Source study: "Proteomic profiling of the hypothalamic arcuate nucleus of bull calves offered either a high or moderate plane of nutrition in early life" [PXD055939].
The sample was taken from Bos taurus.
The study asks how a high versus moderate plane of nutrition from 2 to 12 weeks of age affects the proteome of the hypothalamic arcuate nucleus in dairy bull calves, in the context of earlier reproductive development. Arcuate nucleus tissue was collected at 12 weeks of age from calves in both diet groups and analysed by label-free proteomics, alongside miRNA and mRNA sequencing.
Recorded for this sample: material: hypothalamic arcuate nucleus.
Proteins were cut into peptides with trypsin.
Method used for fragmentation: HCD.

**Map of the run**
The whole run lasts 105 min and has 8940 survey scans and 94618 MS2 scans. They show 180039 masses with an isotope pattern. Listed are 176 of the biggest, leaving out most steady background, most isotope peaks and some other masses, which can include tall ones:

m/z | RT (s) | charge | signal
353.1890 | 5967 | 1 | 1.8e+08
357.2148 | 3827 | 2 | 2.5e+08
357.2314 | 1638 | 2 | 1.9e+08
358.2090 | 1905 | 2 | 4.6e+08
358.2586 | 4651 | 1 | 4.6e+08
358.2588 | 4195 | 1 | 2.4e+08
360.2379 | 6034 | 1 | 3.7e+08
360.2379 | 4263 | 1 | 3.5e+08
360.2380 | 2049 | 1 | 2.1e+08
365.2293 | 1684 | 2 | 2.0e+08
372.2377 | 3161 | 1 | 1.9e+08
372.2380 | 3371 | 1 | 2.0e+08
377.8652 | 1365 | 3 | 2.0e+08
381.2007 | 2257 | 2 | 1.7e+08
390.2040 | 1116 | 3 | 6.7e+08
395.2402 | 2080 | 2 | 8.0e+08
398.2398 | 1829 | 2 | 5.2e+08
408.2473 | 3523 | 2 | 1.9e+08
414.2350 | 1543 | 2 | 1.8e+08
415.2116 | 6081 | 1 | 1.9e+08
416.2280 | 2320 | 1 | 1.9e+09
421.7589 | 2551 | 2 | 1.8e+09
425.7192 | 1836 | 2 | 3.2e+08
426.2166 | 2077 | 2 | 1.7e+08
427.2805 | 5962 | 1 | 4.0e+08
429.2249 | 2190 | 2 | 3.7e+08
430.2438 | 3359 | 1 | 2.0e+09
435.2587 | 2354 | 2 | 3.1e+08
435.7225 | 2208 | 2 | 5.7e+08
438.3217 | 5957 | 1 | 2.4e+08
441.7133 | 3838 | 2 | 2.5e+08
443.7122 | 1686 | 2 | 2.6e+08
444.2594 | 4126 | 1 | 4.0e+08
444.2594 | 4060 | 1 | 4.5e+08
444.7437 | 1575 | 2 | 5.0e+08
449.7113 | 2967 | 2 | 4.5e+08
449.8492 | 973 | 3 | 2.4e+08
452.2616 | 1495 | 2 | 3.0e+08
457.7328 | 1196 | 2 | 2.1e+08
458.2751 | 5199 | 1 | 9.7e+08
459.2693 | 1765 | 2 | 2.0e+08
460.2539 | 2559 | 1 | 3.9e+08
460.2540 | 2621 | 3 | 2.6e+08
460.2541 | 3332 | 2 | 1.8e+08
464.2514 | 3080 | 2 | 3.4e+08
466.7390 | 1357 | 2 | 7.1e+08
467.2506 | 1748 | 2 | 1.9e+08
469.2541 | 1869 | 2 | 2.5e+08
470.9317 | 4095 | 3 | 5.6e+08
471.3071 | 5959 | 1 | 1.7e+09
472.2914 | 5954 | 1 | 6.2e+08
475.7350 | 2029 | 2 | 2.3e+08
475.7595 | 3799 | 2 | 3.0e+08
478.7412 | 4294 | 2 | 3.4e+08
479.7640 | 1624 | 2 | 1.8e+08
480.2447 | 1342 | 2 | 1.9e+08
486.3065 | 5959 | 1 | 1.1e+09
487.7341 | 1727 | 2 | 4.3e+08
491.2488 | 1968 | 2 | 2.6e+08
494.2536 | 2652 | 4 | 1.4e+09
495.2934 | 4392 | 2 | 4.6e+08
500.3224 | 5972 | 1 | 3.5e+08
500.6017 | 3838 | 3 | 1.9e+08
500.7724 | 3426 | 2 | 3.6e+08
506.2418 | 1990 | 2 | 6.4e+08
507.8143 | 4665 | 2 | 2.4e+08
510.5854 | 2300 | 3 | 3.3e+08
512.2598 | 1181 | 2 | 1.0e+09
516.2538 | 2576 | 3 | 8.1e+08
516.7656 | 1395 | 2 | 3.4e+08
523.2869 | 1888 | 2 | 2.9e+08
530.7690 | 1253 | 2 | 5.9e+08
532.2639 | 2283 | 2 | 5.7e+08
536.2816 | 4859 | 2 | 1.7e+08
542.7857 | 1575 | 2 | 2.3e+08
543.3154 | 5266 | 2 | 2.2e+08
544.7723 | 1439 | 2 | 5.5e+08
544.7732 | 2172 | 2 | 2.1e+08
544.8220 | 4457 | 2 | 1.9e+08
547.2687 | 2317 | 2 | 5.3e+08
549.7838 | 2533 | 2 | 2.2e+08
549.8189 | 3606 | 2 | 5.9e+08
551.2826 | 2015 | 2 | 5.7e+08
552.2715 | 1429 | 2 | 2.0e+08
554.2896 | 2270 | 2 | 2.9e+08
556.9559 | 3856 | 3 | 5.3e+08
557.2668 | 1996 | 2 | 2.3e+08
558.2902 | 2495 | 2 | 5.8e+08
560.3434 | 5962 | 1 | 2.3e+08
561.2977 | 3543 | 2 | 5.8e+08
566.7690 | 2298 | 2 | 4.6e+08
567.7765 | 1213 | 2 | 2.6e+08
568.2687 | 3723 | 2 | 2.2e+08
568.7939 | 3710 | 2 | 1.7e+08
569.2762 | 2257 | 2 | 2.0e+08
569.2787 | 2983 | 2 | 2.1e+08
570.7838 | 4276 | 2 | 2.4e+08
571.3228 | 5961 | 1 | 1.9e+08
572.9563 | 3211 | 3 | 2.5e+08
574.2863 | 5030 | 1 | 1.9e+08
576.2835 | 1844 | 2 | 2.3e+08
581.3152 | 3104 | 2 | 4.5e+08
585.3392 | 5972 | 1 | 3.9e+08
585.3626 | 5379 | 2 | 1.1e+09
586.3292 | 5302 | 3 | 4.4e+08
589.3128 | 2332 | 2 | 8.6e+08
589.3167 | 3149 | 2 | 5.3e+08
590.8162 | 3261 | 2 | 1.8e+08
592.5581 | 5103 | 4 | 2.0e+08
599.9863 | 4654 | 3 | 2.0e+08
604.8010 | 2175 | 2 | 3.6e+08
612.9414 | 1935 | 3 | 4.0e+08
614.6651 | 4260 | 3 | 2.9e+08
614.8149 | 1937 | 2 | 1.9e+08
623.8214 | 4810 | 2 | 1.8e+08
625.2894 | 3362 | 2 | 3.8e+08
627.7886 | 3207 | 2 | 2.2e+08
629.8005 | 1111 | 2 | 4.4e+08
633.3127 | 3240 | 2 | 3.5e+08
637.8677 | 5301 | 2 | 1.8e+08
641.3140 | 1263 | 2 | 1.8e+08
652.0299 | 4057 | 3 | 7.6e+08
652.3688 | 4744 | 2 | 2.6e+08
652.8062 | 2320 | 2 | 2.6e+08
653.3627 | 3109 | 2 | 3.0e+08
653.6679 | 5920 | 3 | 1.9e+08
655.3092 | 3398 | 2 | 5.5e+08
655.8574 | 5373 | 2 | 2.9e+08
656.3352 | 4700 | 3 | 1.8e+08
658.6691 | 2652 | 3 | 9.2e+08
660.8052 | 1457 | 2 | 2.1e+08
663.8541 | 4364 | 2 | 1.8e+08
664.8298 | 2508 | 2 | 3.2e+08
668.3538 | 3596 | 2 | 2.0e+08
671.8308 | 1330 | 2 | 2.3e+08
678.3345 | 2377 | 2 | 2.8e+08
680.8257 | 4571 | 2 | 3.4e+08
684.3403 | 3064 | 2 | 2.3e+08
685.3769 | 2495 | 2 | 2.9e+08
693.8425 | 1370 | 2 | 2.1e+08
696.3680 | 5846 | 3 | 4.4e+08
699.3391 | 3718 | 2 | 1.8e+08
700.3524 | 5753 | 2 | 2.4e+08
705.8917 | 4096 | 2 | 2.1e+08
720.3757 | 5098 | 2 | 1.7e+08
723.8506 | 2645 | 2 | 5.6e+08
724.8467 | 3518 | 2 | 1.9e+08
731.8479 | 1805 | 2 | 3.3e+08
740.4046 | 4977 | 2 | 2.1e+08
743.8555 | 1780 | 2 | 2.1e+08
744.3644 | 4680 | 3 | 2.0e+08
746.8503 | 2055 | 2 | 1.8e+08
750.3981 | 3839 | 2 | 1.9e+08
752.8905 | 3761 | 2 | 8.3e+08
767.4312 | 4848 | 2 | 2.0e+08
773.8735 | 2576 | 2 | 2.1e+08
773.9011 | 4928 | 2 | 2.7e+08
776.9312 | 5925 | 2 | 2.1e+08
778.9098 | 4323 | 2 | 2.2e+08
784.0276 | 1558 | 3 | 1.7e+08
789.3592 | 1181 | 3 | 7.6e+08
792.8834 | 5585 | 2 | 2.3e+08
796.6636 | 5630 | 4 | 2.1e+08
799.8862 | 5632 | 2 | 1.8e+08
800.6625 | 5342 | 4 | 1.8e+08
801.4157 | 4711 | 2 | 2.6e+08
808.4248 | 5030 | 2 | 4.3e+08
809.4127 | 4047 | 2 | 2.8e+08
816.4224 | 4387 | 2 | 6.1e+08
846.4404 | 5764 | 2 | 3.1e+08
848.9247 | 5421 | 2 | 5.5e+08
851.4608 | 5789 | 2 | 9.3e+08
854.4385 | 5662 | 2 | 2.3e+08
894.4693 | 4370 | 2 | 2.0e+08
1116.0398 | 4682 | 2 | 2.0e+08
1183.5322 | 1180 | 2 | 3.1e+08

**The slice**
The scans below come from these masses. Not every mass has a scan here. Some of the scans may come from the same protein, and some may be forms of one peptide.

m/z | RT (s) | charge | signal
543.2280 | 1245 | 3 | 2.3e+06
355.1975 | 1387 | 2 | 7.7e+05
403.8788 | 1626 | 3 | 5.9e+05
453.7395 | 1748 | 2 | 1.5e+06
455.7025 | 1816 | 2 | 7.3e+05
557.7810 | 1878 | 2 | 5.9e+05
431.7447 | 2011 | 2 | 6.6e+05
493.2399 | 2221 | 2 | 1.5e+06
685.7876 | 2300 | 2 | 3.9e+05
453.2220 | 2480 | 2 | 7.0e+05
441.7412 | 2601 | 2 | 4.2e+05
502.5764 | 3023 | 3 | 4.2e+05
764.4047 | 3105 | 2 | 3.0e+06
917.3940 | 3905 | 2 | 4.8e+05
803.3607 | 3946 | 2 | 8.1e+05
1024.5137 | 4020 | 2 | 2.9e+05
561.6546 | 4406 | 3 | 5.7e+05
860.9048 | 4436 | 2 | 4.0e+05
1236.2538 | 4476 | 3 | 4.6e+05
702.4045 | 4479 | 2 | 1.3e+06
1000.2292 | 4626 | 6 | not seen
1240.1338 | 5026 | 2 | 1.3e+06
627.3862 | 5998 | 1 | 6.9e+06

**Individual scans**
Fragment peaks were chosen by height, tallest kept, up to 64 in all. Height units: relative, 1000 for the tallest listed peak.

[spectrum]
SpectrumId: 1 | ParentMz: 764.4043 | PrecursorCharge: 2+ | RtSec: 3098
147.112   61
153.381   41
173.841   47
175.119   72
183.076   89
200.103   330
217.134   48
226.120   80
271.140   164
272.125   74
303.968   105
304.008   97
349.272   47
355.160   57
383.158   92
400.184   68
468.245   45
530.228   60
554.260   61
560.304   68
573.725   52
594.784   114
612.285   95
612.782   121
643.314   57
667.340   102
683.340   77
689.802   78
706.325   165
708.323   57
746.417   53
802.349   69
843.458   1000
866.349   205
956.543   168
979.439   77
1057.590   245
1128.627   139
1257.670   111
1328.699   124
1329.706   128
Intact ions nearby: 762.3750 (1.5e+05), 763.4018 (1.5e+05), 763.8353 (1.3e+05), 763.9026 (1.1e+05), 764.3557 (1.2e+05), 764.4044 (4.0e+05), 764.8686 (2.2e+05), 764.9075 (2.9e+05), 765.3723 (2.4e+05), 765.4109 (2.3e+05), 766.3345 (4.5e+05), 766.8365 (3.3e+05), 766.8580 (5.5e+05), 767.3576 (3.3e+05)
Interpreted peaks: 147.112 [y1], 560.304 [y5], 843.458 [y8], 956.543 [y9], 1057.590 [y10], 1128.627 [y11], 1257.670 [y12], 1328.699 [y13], 200.103 [b2], 271.140 [b3], 400.184 [b4], 183.076 [b2-NH3], 383.158 [b4-NH3], 554.260 [b6-H2O], 667.340 [b7-H2O], 272.125 [int. AEA], 1329.706 [y13 13C]
Candidate sequences: {"AQAEATLPSVQADVK": "99%"}
From: AHNAK nucleoprotein 2 (AHNAK2, A0A3Q1MK97)

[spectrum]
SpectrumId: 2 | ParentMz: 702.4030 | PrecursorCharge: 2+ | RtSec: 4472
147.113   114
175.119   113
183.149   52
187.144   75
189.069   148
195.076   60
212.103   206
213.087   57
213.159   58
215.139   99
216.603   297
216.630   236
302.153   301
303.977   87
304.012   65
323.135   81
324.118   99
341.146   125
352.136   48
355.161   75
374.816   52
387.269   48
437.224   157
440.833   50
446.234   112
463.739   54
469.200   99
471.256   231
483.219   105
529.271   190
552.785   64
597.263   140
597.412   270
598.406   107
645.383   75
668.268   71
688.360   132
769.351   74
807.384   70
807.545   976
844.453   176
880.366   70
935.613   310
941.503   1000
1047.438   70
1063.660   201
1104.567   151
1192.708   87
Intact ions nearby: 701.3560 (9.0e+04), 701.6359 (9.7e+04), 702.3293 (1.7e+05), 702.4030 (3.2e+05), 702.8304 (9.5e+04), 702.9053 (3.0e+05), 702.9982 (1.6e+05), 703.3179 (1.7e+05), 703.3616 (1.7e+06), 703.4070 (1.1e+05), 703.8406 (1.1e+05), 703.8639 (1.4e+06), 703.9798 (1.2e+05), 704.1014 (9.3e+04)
Interpreted peaks: 175.119 [y1], 387.269 [y3], 597.412 [y5], 807.545 [y7], 935.613 [y8], 1063.660 [y9], 1192.708 [y10], 645.383 [y11 2+], 212.103 [b2], 341.146 [b3], 469.200 [b4], 597.263 [b5], 195.076 [b2-NH3], 323.135 [b3-H2O], 324.118 [b3-NH3], 355.161 [int. PEQ], 483.219 [int. PEQQ]
Candidate sequences: {"NPEQQPIPLVLR": "99%"}
From: Rho GTPase activating protein 1 (ARHGAP1, F6RWK1)
Looks chimeric with: MGLYPGVLEPSSR/2 at m/z 703.36, with 189.069 [b2], 302.153 [b3], 446.234 [y4], 688.360 [y6], 844.453 [y8], 941.503 [y9], 1104.567 [y10]

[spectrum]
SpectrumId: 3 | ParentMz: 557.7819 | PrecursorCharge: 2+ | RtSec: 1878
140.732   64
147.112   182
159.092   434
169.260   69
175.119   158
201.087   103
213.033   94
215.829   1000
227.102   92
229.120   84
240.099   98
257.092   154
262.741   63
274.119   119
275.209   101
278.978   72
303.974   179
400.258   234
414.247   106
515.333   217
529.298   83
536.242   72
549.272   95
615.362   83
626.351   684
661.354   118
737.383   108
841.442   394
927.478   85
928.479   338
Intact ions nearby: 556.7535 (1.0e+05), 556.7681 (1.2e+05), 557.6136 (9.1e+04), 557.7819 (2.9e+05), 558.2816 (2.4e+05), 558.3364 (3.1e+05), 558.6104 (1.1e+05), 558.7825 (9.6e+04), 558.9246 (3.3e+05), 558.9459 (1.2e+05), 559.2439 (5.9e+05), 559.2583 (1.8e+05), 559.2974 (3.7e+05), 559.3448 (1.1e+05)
Interpreted peaks: 147.112 [y1], 400.258 [y4], 529.298 [y5], 626.351 [y6], 841.442 [y8], 928.479 [y9], 274.119 [b2], 737.383 [y7-NH3], 549.272 [precursor-NH3 2+], 227.102 [int. PE], 159.092 [immonium W]
Candidate sequences: {"WSSQPEGPVK": "99%"}
From: AHNAK nucleoprotein 2 (AHNAK2, A0A3Q1MK97)

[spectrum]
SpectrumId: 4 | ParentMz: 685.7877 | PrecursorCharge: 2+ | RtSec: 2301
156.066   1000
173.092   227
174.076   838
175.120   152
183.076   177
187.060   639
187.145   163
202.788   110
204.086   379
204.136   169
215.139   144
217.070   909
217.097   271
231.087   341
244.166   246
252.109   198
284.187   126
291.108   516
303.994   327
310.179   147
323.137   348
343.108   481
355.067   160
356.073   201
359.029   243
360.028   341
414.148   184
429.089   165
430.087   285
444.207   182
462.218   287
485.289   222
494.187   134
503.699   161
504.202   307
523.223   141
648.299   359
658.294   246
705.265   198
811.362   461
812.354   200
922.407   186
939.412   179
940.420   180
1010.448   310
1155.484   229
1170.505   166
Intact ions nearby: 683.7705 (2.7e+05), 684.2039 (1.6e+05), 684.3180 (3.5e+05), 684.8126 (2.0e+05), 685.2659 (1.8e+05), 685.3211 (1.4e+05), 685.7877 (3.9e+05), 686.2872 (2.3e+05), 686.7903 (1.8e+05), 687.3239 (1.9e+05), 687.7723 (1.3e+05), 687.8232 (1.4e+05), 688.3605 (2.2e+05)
Interpreted peaks: 204.136 [y2], 462.218 [y4], 648.299 [y5], 811.362 [y6], 939.412 [y7], 1010.448 [y8], 1170.505 [y9], 444.207 [y4-H2O], 922.407 [y7-NH3], 183.076 [b2-H2O], 343.108 [b3-H2O], 414.148 [b4-H2O], 705.265 [b6-H2O], 173.092 [a2], 940.420 [y7 13C]
Candidate sequences: {"EAC[+57.0215]AQYWEEGK": "99%"}
From: Receptor-type tyrosine-protein phosphatase C (PTPRC, A0AAA9S9Q3)

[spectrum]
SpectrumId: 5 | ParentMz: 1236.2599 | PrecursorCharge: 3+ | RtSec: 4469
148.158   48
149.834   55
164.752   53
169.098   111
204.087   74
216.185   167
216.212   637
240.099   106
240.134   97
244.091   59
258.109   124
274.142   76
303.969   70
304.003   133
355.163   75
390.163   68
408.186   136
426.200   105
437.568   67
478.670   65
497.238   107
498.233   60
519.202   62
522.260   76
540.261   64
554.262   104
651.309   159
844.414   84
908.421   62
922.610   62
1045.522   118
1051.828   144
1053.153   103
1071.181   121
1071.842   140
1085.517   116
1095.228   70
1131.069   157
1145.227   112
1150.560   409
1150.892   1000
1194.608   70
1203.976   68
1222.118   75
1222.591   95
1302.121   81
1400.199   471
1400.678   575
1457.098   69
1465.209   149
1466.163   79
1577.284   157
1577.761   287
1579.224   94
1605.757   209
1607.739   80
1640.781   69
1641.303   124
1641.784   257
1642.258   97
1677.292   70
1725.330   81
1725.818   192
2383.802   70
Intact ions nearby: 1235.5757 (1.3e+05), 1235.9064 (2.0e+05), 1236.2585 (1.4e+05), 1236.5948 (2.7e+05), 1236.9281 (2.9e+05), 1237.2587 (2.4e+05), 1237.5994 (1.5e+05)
Interpreted peaks: 1085.517 [y9], 1222.118 [y23 2+], 1302.121 [y24 2+], 1400.199 [y26 2+], 1577.284 [y30 2+], 1605.757 [y31 2+], 1641.303 [y32 2+], 1725.330 [y34 2+], 1150.560 [y34 3+], 258.109 [b2], 355.163 [b3], 426.200 [b4], 497.238 [b5], 554.262 [b6], 651.309 [b7], 908.421 [b10], 240.099 [b2-H2O], 408.186 [b4-H2O], 1640.781 [b33-H2O 2+], 240.134 [int. PAA], 1150.892 [y34 3+ 13C], 1725.818 [y34 2+ 13C]
Candidate sequences: {"EQPAAGPGAEPVC[+57.0215]GPAETARPPVPAVDFGNTQEAYR": "90%"}
From: Proline dehydrogenase 1, mitochondrial (PRODH, Q148G5)

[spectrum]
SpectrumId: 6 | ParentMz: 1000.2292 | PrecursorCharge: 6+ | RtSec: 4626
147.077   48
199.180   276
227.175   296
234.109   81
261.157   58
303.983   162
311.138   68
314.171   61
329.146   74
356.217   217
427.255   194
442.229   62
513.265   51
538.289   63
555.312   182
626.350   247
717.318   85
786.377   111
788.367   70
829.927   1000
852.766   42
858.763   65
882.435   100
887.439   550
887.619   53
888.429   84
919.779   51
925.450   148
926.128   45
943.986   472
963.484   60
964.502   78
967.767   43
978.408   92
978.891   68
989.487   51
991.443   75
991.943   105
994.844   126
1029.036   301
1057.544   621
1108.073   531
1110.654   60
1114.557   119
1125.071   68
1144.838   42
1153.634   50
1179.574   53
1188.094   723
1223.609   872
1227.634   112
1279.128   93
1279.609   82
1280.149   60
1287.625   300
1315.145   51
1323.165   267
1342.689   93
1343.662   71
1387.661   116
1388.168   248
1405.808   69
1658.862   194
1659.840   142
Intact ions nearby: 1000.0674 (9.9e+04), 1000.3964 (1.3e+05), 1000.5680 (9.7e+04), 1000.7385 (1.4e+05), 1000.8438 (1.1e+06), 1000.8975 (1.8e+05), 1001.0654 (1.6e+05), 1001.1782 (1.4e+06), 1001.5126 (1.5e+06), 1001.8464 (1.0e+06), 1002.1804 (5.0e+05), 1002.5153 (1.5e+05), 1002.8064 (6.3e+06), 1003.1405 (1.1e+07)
Interpreted peaks: no ion series assigned
Candidate sequences: unknown

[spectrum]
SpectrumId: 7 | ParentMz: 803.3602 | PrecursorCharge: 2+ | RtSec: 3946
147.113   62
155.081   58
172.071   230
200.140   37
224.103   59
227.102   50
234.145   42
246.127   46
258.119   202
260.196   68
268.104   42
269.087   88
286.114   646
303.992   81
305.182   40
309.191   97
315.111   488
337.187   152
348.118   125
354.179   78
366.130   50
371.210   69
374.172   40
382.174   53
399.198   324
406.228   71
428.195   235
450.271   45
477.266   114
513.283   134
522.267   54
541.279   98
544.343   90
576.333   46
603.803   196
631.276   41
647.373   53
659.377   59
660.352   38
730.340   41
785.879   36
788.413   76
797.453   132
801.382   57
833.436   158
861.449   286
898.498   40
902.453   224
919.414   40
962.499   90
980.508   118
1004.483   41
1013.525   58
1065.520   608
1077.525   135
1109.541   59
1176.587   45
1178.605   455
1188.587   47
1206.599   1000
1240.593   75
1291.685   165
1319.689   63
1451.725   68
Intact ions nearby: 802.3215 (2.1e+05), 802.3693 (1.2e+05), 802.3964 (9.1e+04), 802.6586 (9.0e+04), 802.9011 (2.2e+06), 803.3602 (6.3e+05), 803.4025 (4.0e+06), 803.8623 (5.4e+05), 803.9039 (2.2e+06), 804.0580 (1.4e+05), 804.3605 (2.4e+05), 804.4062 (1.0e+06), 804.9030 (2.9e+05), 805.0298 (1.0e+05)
Interpreted peaks: 522.267 [y4], 861.449 [y7], 962.499 [y8], 1077.525 [y9], 1240.593 [y10], 366.130 [b3], 797.453 [y7-CH4SO], 898.498 [y8-CH4SO], 1013.525 [y9-CH4SO], 1176.587 [y10-CH4SO], 348.118 [b3-H2O]
Candidate sequences: {"DSYYDTPELSLM[+15.9949]R": "90%"}
From: Thiamine-triphosphatase (THTPA, Q8MKF1)

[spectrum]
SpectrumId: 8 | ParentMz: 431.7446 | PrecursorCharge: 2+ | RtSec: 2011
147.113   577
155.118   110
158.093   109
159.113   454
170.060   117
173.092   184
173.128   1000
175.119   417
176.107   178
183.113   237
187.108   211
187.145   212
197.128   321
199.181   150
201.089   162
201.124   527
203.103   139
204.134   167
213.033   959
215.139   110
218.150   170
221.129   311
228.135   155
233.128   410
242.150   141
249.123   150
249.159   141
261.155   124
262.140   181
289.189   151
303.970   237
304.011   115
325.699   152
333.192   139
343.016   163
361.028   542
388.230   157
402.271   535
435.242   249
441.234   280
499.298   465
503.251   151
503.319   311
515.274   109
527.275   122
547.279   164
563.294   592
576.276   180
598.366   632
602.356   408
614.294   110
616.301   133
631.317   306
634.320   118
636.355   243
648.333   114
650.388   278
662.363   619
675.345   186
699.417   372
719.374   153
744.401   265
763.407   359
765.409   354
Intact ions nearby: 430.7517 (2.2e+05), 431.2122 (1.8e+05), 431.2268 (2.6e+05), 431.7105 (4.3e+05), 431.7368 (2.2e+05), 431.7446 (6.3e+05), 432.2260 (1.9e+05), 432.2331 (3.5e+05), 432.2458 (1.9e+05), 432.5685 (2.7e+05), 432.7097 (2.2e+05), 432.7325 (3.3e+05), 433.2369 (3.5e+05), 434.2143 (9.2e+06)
Interpreted peaks: 175.119 [y1], 435.242 [y3], 563.294 [y4], 662.363 [y5], 763.407 [y6], 201.124 [b2], 158.093 [y1-NH3], 499.298 [y4-CH4SO], 598.366 [y5-CH4SO], 699.417 [y6-CH4SO], 183.113 [b2-H2O], 173.128 [a2]
Candidate sequences: {"VTVQLM[+15.9949]R": "98%"}
From: Protein HP-20 homolog (Q2KIT0)

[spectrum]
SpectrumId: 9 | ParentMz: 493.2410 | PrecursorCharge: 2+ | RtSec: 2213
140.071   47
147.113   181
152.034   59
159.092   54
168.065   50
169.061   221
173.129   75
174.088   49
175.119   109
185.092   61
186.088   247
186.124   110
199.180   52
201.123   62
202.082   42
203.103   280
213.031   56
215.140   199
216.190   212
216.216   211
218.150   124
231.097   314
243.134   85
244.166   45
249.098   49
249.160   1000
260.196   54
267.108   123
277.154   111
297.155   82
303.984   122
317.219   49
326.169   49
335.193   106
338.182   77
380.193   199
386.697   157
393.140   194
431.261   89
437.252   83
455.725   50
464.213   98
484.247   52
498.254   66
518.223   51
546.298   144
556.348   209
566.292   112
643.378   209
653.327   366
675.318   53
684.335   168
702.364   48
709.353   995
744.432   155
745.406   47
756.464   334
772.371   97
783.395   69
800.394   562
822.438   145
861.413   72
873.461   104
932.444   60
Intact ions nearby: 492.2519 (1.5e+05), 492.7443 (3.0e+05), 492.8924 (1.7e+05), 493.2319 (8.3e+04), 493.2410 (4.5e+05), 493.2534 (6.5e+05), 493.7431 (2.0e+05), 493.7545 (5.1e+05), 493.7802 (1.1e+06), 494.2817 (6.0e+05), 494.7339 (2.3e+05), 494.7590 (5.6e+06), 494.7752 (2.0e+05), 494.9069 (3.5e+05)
Interpreted peaks: 175.119 [y1], 338.182 [y2], 437.252 [y3], 566.292 [y4], 653.327 [y5], 800.394 [y6], 186.088 [b2], 455.725 [y7-H2O 2+], 169.061 [b2-NH3]
Candidate sequences: {"GQFSEVYR": "99%"}
From: NEK6-subfamily protein kinase (NEK7, A0AAA9TMM9)

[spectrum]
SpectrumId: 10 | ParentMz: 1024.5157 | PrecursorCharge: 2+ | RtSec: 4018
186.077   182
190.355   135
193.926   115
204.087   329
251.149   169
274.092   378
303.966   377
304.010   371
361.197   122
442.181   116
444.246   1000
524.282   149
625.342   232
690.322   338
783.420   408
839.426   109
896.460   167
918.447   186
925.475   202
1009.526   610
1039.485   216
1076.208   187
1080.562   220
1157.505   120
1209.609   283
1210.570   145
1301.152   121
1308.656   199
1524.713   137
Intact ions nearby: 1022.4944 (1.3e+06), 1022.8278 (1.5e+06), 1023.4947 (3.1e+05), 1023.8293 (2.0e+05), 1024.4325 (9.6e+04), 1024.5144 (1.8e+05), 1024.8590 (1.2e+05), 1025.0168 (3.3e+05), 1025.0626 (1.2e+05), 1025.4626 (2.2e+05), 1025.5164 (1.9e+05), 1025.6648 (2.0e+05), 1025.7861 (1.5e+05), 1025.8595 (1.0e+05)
Interpreted peaks: 444.246 [y4], 783.420 [y7], 1009.526 [y9], 1080.562 [y10], 1209.609 [y11], 1308.656 [y12], 1524.713 [y14], 896.460 [y17 2+], 524.282 [b6], 839.426 [b9], 1039.485 [b11]
Candidate sequences: {"AQGPLGSEVEAPEPLEPAEK": "90%"}
From: AHNAK nucleoprotein 2 (AHNAK2, A0A3Q1MK97)

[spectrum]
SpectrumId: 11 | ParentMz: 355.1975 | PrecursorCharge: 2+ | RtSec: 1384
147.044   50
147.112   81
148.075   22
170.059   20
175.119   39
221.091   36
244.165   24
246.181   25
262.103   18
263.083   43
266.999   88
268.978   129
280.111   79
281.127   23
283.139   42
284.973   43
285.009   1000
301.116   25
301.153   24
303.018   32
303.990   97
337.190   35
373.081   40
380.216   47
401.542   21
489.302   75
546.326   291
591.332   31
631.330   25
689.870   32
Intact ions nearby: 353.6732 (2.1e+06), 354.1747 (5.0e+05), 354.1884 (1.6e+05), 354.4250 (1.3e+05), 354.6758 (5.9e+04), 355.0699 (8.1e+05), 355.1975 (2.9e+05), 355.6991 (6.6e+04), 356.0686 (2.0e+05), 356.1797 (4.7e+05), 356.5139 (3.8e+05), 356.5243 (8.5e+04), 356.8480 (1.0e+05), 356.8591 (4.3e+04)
Interpreted peaks: 147.112 [y1], 246.181 [y2], 489.302 [y5], 546.326 [y6], 221.091 [b2]
Candidate sequences: {"YGGVSVK": "95%"}
From: Receptor-type tyrosine-protein phosphatase C (PTPRC, A0AAA9S9Q3)

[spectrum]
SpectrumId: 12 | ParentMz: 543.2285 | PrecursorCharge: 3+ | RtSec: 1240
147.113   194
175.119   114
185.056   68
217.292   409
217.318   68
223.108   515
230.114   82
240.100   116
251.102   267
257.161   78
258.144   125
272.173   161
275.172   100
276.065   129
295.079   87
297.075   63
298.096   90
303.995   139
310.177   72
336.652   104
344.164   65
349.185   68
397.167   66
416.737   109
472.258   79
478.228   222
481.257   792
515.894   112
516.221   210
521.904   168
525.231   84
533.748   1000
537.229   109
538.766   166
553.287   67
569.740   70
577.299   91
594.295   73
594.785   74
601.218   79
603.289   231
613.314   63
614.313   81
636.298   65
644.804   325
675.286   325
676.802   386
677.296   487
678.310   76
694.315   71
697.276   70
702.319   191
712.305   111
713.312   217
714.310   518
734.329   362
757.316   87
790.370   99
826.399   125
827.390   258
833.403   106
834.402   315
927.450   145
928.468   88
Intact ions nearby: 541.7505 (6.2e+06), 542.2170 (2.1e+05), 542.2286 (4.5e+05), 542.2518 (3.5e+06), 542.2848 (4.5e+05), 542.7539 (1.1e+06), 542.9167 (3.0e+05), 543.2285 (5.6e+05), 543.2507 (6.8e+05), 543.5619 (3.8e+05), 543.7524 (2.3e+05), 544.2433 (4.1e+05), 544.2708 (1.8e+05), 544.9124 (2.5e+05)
Interpreted peaks: 175.119 [y1], 478.228 [y4], 577.299 [y5], 416.737 [y7 2+], 481.257 [y8 2+], 538.766 [y9 2+], 603.289 [y10 2+], 676.802 [y11 2+], 734.329 [y12 2+], 276.065 [b2], 472.258 [y8-H2O 2+], 594.295 [y10-H2O 2+], 594.785 [y10-NH3 2+], 537.229 [precursor-H2O 3+]
Candidate sequences: {"C[+57.0215]DM[+15.9949]EDERVVSSER": "99%"}
From: Ras-related protein Rab-3A (RAB3A, P11023)

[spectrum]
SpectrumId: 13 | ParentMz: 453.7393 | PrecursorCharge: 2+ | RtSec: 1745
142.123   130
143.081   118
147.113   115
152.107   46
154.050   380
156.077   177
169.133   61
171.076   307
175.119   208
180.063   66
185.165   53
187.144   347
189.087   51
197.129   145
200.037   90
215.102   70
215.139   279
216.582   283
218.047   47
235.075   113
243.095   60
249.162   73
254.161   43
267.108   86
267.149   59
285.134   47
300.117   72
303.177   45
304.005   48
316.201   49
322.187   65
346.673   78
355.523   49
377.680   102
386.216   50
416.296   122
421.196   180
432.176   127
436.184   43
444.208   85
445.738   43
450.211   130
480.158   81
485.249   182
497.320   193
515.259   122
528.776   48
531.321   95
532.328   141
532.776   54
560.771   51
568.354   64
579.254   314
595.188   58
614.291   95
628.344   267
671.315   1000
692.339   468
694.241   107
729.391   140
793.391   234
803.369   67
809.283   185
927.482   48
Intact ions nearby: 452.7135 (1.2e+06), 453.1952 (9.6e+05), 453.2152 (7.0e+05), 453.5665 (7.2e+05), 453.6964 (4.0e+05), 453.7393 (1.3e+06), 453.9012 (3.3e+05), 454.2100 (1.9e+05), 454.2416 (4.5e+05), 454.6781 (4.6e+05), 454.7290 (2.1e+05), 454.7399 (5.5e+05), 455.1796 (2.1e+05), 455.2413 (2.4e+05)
Interpreted peaks: 175.119 [y1], 303.177 [y2], 450.211 [y3], 579.254 [y4], 692.339 [y5], 346.673 [y5 2+], 793.391 [y6], 215.139 [b2], 386.216 [y3-CH4SO], 515.259 [y4-CH4SO], 628.344 [y5-CH4SO], 729.391 [y6-CH4SO], 197.129 [b2-H2O], 187.144 [a2]
Candidate sequences: {"LTLEM[+15.9949]QR": "99%"}
From: Proline dehydrogenase 1, mitochondrial (PRODH, Q148G5)

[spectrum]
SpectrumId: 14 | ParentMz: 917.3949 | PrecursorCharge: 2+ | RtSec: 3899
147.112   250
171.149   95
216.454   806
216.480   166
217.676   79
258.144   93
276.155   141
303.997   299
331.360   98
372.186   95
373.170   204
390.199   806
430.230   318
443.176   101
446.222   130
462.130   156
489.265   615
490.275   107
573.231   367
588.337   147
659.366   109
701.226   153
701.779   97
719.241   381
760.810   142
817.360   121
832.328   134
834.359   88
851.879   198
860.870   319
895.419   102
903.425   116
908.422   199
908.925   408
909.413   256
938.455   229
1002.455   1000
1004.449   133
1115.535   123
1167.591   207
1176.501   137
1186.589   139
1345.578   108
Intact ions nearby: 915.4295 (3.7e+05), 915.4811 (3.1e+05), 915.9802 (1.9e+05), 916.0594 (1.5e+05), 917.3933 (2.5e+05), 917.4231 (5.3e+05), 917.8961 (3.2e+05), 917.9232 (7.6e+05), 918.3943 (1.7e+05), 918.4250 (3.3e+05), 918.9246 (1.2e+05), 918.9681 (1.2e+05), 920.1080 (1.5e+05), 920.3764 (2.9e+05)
Interpreted peaks: 147.112 [y1], 276.155 [y2], 430.230 [y4], 1002.455 [y10], 1115.535 [y11], 1186.589 [y12], 462.130 [b4], 719.241 [b6], 832.328 [b7], 258.144 [y2-H2O], 938.455 [y10-CH4SO], 701.226 [b6-H2O], 573.231 [int. PGGM[+15.9949]VD]
Candidate sequences: {"DC[+57.0215]GEWAIPGGM[+15.9949]VDPGEK": "90%"}
From: Nudix hydrolase 9 (NUDT9, F6RY34)

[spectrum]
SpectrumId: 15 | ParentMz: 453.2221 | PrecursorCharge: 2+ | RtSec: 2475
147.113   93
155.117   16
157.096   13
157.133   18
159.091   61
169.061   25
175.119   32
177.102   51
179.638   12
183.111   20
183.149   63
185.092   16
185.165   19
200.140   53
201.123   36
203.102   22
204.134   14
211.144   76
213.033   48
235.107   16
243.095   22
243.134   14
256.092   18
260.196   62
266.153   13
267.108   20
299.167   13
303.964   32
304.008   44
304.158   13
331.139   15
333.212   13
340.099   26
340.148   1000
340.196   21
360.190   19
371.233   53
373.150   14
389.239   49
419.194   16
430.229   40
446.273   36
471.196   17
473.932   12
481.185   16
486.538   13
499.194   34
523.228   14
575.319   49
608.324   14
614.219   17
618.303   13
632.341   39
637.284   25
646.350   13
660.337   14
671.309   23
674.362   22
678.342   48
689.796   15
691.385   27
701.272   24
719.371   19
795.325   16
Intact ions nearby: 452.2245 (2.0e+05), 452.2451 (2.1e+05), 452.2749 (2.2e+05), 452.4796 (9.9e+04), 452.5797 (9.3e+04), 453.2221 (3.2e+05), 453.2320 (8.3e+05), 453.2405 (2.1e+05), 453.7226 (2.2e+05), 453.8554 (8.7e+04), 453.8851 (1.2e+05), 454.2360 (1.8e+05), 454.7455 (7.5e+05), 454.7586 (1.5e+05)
Interpreted peaks: 147.113 [y1], 260.196 [y2], 389.239 [y3], 575.319 [y4], 632.341 [y5], 719.371 [y6], 360.190 [y6 2+], 169.061 [b2-H2O], 256.092 [b3-H2O], 499.194 [b5-H2O], 159.091 [immonium W]
Candidate sequences: {"EGSGWELK": "99%"}
From: Thiamine-triphosphatase (THTPA, Q8MKF1)

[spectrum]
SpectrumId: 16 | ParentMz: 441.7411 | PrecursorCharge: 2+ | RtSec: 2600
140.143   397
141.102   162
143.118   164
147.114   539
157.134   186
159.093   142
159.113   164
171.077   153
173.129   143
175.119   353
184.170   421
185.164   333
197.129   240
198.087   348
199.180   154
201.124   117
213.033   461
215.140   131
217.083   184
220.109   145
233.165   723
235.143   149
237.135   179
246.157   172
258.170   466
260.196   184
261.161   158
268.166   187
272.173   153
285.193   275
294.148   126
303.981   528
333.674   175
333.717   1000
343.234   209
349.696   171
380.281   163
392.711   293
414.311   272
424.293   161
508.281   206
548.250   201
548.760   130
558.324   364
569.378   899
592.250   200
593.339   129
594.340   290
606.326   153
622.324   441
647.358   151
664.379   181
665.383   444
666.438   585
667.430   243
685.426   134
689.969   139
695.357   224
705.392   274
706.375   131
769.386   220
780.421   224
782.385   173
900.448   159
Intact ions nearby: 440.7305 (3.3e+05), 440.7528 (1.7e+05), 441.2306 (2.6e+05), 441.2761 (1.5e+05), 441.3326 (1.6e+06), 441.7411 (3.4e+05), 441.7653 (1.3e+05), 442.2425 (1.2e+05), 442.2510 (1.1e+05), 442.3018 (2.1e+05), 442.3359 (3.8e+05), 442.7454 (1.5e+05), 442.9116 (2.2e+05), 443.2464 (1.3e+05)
Interpreted peaks: 147.114 [y1], 294.148 [y2], 508.281 [y4], 622.324 [y5], 769.386 [y6], 261.161 [b2], 343.234 [y3-CH4SO], 558.324 [y5-CH4SO], 705.392 [y6-CH4SO], 233.165 [a2]
Candidate sequences: {"LFNTLM[+15.9949]K": "90%"}
From: Proline dehydrogenase 1, mitochondrial (PRODH, Q148G5)

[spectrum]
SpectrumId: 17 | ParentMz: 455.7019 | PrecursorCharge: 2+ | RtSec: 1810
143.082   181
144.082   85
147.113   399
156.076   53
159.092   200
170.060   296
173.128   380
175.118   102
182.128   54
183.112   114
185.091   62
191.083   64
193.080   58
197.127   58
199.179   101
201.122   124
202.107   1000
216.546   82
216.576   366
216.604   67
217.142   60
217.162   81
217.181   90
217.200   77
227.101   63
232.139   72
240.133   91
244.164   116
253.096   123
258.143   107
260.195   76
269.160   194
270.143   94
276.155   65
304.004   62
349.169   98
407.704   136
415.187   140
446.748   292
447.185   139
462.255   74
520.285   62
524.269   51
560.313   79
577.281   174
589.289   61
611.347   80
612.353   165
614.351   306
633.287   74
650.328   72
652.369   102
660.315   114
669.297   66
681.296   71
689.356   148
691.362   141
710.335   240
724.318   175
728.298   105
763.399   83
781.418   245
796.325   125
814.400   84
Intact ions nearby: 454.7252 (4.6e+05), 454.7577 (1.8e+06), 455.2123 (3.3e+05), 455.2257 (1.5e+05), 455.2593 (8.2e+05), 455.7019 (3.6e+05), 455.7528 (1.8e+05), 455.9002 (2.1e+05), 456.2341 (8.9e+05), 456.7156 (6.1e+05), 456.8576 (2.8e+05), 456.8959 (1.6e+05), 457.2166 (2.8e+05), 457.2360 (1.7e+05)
Interpreted peaks: 147.113 [y1], 349.169 [y3], 462.255 [y4], 577.281 [y5], 724.318 [y6], 660.315 [y6-CH4SO], 447.185 [precursor-NH3 2+], 159.092 [immonium W]
Candidate sequences: {"WM[+15.9949]DISDK": "90%"}
From: Nudix hydrolase 9 (NUDT9, F6RY34)

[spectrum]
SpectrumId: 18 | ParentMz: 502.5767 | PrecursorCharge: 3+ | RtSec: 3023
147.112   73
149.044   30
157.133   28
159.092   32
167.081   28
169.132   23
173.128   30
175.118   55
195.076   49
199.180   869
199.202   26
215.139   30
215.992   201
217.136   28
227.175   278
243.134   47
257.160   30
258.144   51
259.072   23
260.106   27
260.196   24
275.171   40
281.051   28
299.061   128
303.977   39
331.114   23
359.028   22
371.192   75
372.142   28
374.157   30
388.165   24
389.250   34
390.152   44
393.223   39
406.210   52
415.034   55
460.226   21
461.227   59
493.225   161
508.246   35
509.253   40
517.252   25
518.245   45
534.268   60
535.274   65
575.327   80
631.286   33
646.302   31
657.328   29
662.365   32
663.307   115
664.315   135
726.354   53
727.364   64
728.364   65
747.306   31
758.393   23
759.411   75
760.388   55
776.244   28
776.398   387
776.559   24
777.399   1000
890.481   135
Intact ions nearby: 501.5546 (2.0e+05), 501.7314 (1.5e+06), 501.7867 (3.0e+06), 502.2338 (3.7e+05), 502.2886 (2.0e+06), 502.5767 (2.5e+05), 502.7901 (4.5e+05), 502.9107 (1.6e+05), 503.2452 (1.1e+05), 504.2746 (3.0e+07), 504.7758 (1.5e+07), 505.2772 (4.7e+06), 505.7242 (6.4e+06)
Interpreted peaks: 175.118 [y1], 389.250 [y3], 575.327 [y4], 662.365 [y5], 759.411 [y6], 390.152 [b3], 747.306 [b6], 374.157 [b6 2+], 372.142 [b3-H2O], 159.092 [immonium W]
Candidate sequences: {"DHHIEDPSWITR": "90%"}
From: Zinc finger and BTB domain-containing protein 20 (ZBTB20, F1MDT4)

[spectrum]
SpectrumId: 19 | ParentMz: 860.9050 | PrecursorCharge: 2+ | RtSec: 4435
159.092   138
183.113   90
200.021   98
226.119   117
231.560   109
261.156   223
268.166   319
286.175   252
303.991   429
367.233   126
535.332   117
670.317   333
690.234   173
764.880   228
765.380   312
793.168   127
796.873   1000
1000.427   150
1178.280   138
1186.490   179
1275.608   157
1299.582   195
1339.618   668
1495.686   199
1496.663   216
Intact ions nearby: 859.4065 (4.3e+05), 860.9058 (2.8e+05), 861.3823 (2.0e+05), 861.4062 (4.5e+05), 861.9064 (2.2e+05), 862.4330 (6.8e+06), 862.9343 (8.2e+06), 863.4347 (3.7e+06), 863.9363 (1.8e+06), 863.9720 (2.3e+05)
Interpreted peaks: 261.156 [y2], 1186.490 [y9], 1299.582 [y10], 1495.686 [y12], 796.873 [y13 2+], 226.119 [b3], 535.332 [b6], 764.880 [y13-CH4SO 2+], 159.092 [immonium W], 765.380 [y13-CH4SO 2+ 13C]
Candidate sequences: {"AGPPVIM[+15.9949]DENSWFNK": "90%"}
From: RUN domain-containing protein 3B (RUNDC3B, Q08E29)

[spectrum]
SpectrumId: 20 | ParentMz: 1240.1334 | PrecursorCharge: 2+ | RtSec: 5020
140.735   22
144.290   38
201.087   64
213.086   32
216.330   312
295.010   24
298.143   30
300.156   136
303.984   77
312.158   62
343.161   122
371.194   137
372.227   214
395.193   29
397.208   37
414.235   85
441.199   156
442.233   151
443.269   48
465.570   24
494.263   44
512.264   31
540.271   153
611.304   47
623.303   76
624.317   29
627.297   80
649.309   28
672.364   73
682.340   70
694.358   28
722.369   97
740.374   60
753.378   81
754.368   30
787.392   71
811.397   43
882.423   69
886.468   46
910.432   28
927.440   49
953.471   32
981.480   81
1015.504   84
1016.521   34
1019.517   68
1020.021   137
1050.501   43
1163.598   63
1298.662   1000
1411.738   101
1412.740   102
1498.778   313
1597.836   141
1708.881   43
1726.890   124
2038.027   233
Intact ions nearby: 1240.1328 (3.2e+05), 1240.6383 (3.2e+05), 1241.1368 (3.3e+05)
Interpreted peaks: 372.227 [y4], 443.269 [y5], 672.364 [y7], 787.392 [y8], 886.468 [y9], 1015.504 [y10], 1298.662 [y13], 1411.738 [y14], 1498.778 [y15], 1597.836 [y16], 1726.890 [y17], 2038.027 [y20], 1019.517 [y20 2+], 201.087 [b2], 300.156 [b3], 371.194 [b4], 442.233 [b5], 753.378 [b8], 882.423 [b9], 981.480 [b10], 1708.881 [y17-H2O], 1050.501 [b11-H2O], 1163.598 [b12-H2O], 414.235 [a5], 213.086 [int. PD], 312.158 [int. PDV], 441.199 [int. PDVE], 540.271 [int. PDVEV], 627.297 [int. PDVEVS], 1020.021 [y20 2+ 13C], 1412.740 [y14 13C]
Candidate sequences: {"AEVAAPDVEVSLPSVEVDTQAPGAK": "99%"}
From: AHNAK nucleoprotein 2 (AHNAK2, A0A3Q1MK97)

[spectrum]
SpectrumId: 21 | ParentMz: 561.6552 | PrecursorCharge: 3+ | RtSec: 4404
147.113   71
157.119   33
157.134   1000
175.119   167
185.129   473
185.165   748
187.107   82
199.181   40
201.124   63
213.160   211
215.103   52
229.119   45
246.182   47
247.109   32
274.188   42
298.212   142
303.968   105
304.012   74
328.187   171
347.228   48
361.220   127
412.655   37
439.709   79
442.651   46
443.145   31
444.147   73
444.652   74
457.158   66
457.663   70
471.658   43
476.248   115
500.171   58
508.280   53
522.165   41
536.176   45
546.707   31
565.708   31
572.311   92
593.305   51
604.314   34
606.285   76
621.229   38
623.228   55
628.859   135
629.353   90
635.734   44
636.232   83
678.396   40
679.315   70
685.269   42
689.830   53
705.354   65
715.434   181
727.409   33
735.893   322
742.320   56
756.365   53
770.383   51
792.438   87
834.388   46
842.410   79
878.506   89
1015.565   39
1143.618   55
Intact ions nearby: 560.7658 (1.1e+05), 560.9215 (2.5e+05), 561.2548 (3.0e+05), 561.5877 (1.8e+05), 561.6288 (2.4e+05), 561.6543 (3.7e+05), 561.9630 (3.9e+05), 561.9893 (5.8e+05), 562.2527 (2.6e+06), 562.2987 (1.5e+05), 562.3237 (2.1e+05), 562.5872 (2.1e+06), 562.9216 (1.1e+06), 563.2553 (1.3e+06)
Interpreted peaks: 147.113 [y1], 246.182 [y2], 347.228 [y3], 715.434 [y7], 878.506 [y8], 1015.565 [y9], 508.280 [y9 2+], 1143.618 [y11], 572.311 [y11 2+], 628.859 [y12 2+], 678.396 [y13 2+], 735.893 [y14 2+], 792.438 [y15 2+], 213.160 [b2], 328.187 [b3], 185.165 [a2]
Candidate sequences: {"VIDVIGAHYPGTLTVK": "99%"}
From: Galactocerebrosidase (GALC, A0AAA9SDL9)

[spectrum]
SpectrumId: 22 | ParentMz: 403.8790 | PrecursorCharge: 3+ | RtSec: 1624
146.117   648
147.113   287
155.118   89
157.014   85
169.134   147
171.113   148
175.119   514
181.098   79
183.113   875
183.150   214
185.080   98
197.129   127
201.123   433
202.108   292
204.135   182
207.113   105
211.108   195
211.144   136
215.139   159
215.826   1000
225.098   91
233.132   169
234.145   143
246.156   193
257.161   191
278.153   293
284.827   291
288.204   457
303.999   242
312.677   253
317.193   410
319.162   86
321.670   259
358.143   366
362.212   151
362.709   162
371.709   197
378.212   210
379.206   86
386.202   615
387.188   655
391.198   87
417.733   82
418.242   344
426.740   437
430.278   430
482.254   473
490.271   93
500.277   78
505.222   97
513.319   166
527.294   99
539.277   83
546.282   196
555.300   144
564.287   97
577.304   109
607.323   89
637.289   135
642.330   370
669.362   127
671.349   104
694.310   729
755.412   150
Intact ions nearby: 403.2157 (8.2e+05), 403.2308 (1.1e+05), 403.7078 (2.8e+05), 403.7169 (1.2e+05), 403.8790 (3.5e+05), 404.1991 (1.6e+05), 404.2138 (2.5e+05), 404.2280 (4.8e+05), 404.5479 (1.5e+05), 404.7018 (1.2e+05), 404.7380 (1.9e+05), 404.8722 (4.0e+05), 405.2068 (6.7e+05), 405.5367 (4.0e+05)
Interpreted peaks: 175.119 [y1], 418.242 [y4], 555.300 [y5], 278.153 [y5 2+], 642.330 [y6], 321.670 [y6 2+], 755.412 [y7], 378.212 [y7 2+], 426.740 [y8 2+], 284.827 [y8 3+], 257.161 [y2-NH3], 417.733 [y8-H2O 2+], 482.254 [y9-H2O 2+], 211.108 [b2-H2O], 201.123 [a2]
Candidate sequences: {"EVEPLSHGSVR": "99%"}
From: Tyrosine-protein kinase Mer (MERTK, F1N381)

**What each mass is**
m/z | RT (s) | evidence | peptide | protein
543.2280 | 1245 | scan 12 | C[+57.0215]DM[+15.9949]EDERVVSSER | RAB3A
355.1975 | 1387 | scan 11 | YGGVSVK | PTPRC
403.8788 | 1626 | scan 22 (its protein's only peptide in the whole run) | EVEPLSHGSVR | MERTK (rests on one peptide)
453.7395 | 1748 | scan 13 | LTLEM[+15.9949]QR | PRODH
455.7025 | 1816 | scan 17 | WM[+15.9949]DISDK | NUDT9
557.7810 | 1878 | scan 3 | WSSQPEGPVK | AHNAK2
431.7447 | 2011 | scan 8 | VTVQLM[+15.9949]R | Protein HP-20 homolog (Q2KIT0)
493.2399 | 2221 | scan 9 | GQFSEVYR | NEK7
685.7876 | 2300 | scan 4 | EAC[+57.0215]AQYWEEGK | PTPRC
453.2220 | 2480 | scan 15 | EGSGWELK | THTPA
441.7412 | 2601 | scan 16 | LFNTLM[+15.9949]K | PRODH
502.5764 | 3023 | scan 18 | DHHIEDPSWITR | ZBTB20
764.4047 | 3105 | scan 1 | AQAEATLPSVQADVK | AHNAK2
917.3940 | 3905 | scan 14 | DC[+57.0215]GEWAIPGGM[+15.9949]VDPGEK | NUDT9
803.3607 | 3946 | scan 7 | DSYYDTPELSLM[+15.9949]R | THTPA
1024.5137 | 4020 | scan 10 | AQGPLGSEVEAPEPLEPAEK | AHNAK2
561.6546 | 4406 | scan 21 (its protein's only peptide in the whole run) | VIDVIGAHYPGTLTVK | GALC (rests on one peptide)
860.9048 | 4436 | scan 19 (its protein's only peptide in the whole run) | AGPPVIM[+15.9949]DENSWFNK | RUNDC3B (rests on one peptide)
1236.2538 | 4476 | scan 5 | EQPAAGPGAEPVC[+57.0215]GPAETARPPVPAVDFGNTQEAYR | PRODH
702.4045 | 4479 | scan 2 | NPEQQPIPLVLR | ARHGAP1
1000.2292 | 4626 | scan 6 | unknown | -
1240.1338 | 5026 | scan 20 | AEVAAPDVEVSLPSVEVDTQAPGAK | AHNAK2
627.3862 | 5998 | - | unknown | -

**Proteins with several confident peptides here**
- Scans 1, 3, 10 and 20: 4 peptides of AHNAK nucleoprotein 2 (AHNAK2, A0A3Q1MK97). These scans cover residues 532-546, 963-987, 5172-5191 and 5270-5279 of its 5697 residues.
- Scans 4 and 11: 2 peptides of Receptor-type tyrosine-protein phosphatase C (PTPRC, A0AAA9S9Q3). These scans cover residues 258-264 and 1099-1109 of its 1334 residues.
- Scans 5, 13 and 16: 3 peptides of Proline dehydrogenase 1, mitochondrial (PRODH, Q148G5). These scans cover residues 28-63, 104-110 and 393-399 of its 593 residues.
- Scans 7 and 15: 2 peptides of Thiamine-triphosphatase (THTPA, Q8MKF1). These scans cover residues 37-49 and 58-65 of its 219 residues.
- Scans 14 and 17: 2 peptides of Nudix hydrolase 9 (NUDT9, F6RY34). These scans cover residues 206-222 and 311-317 of its 350 residues.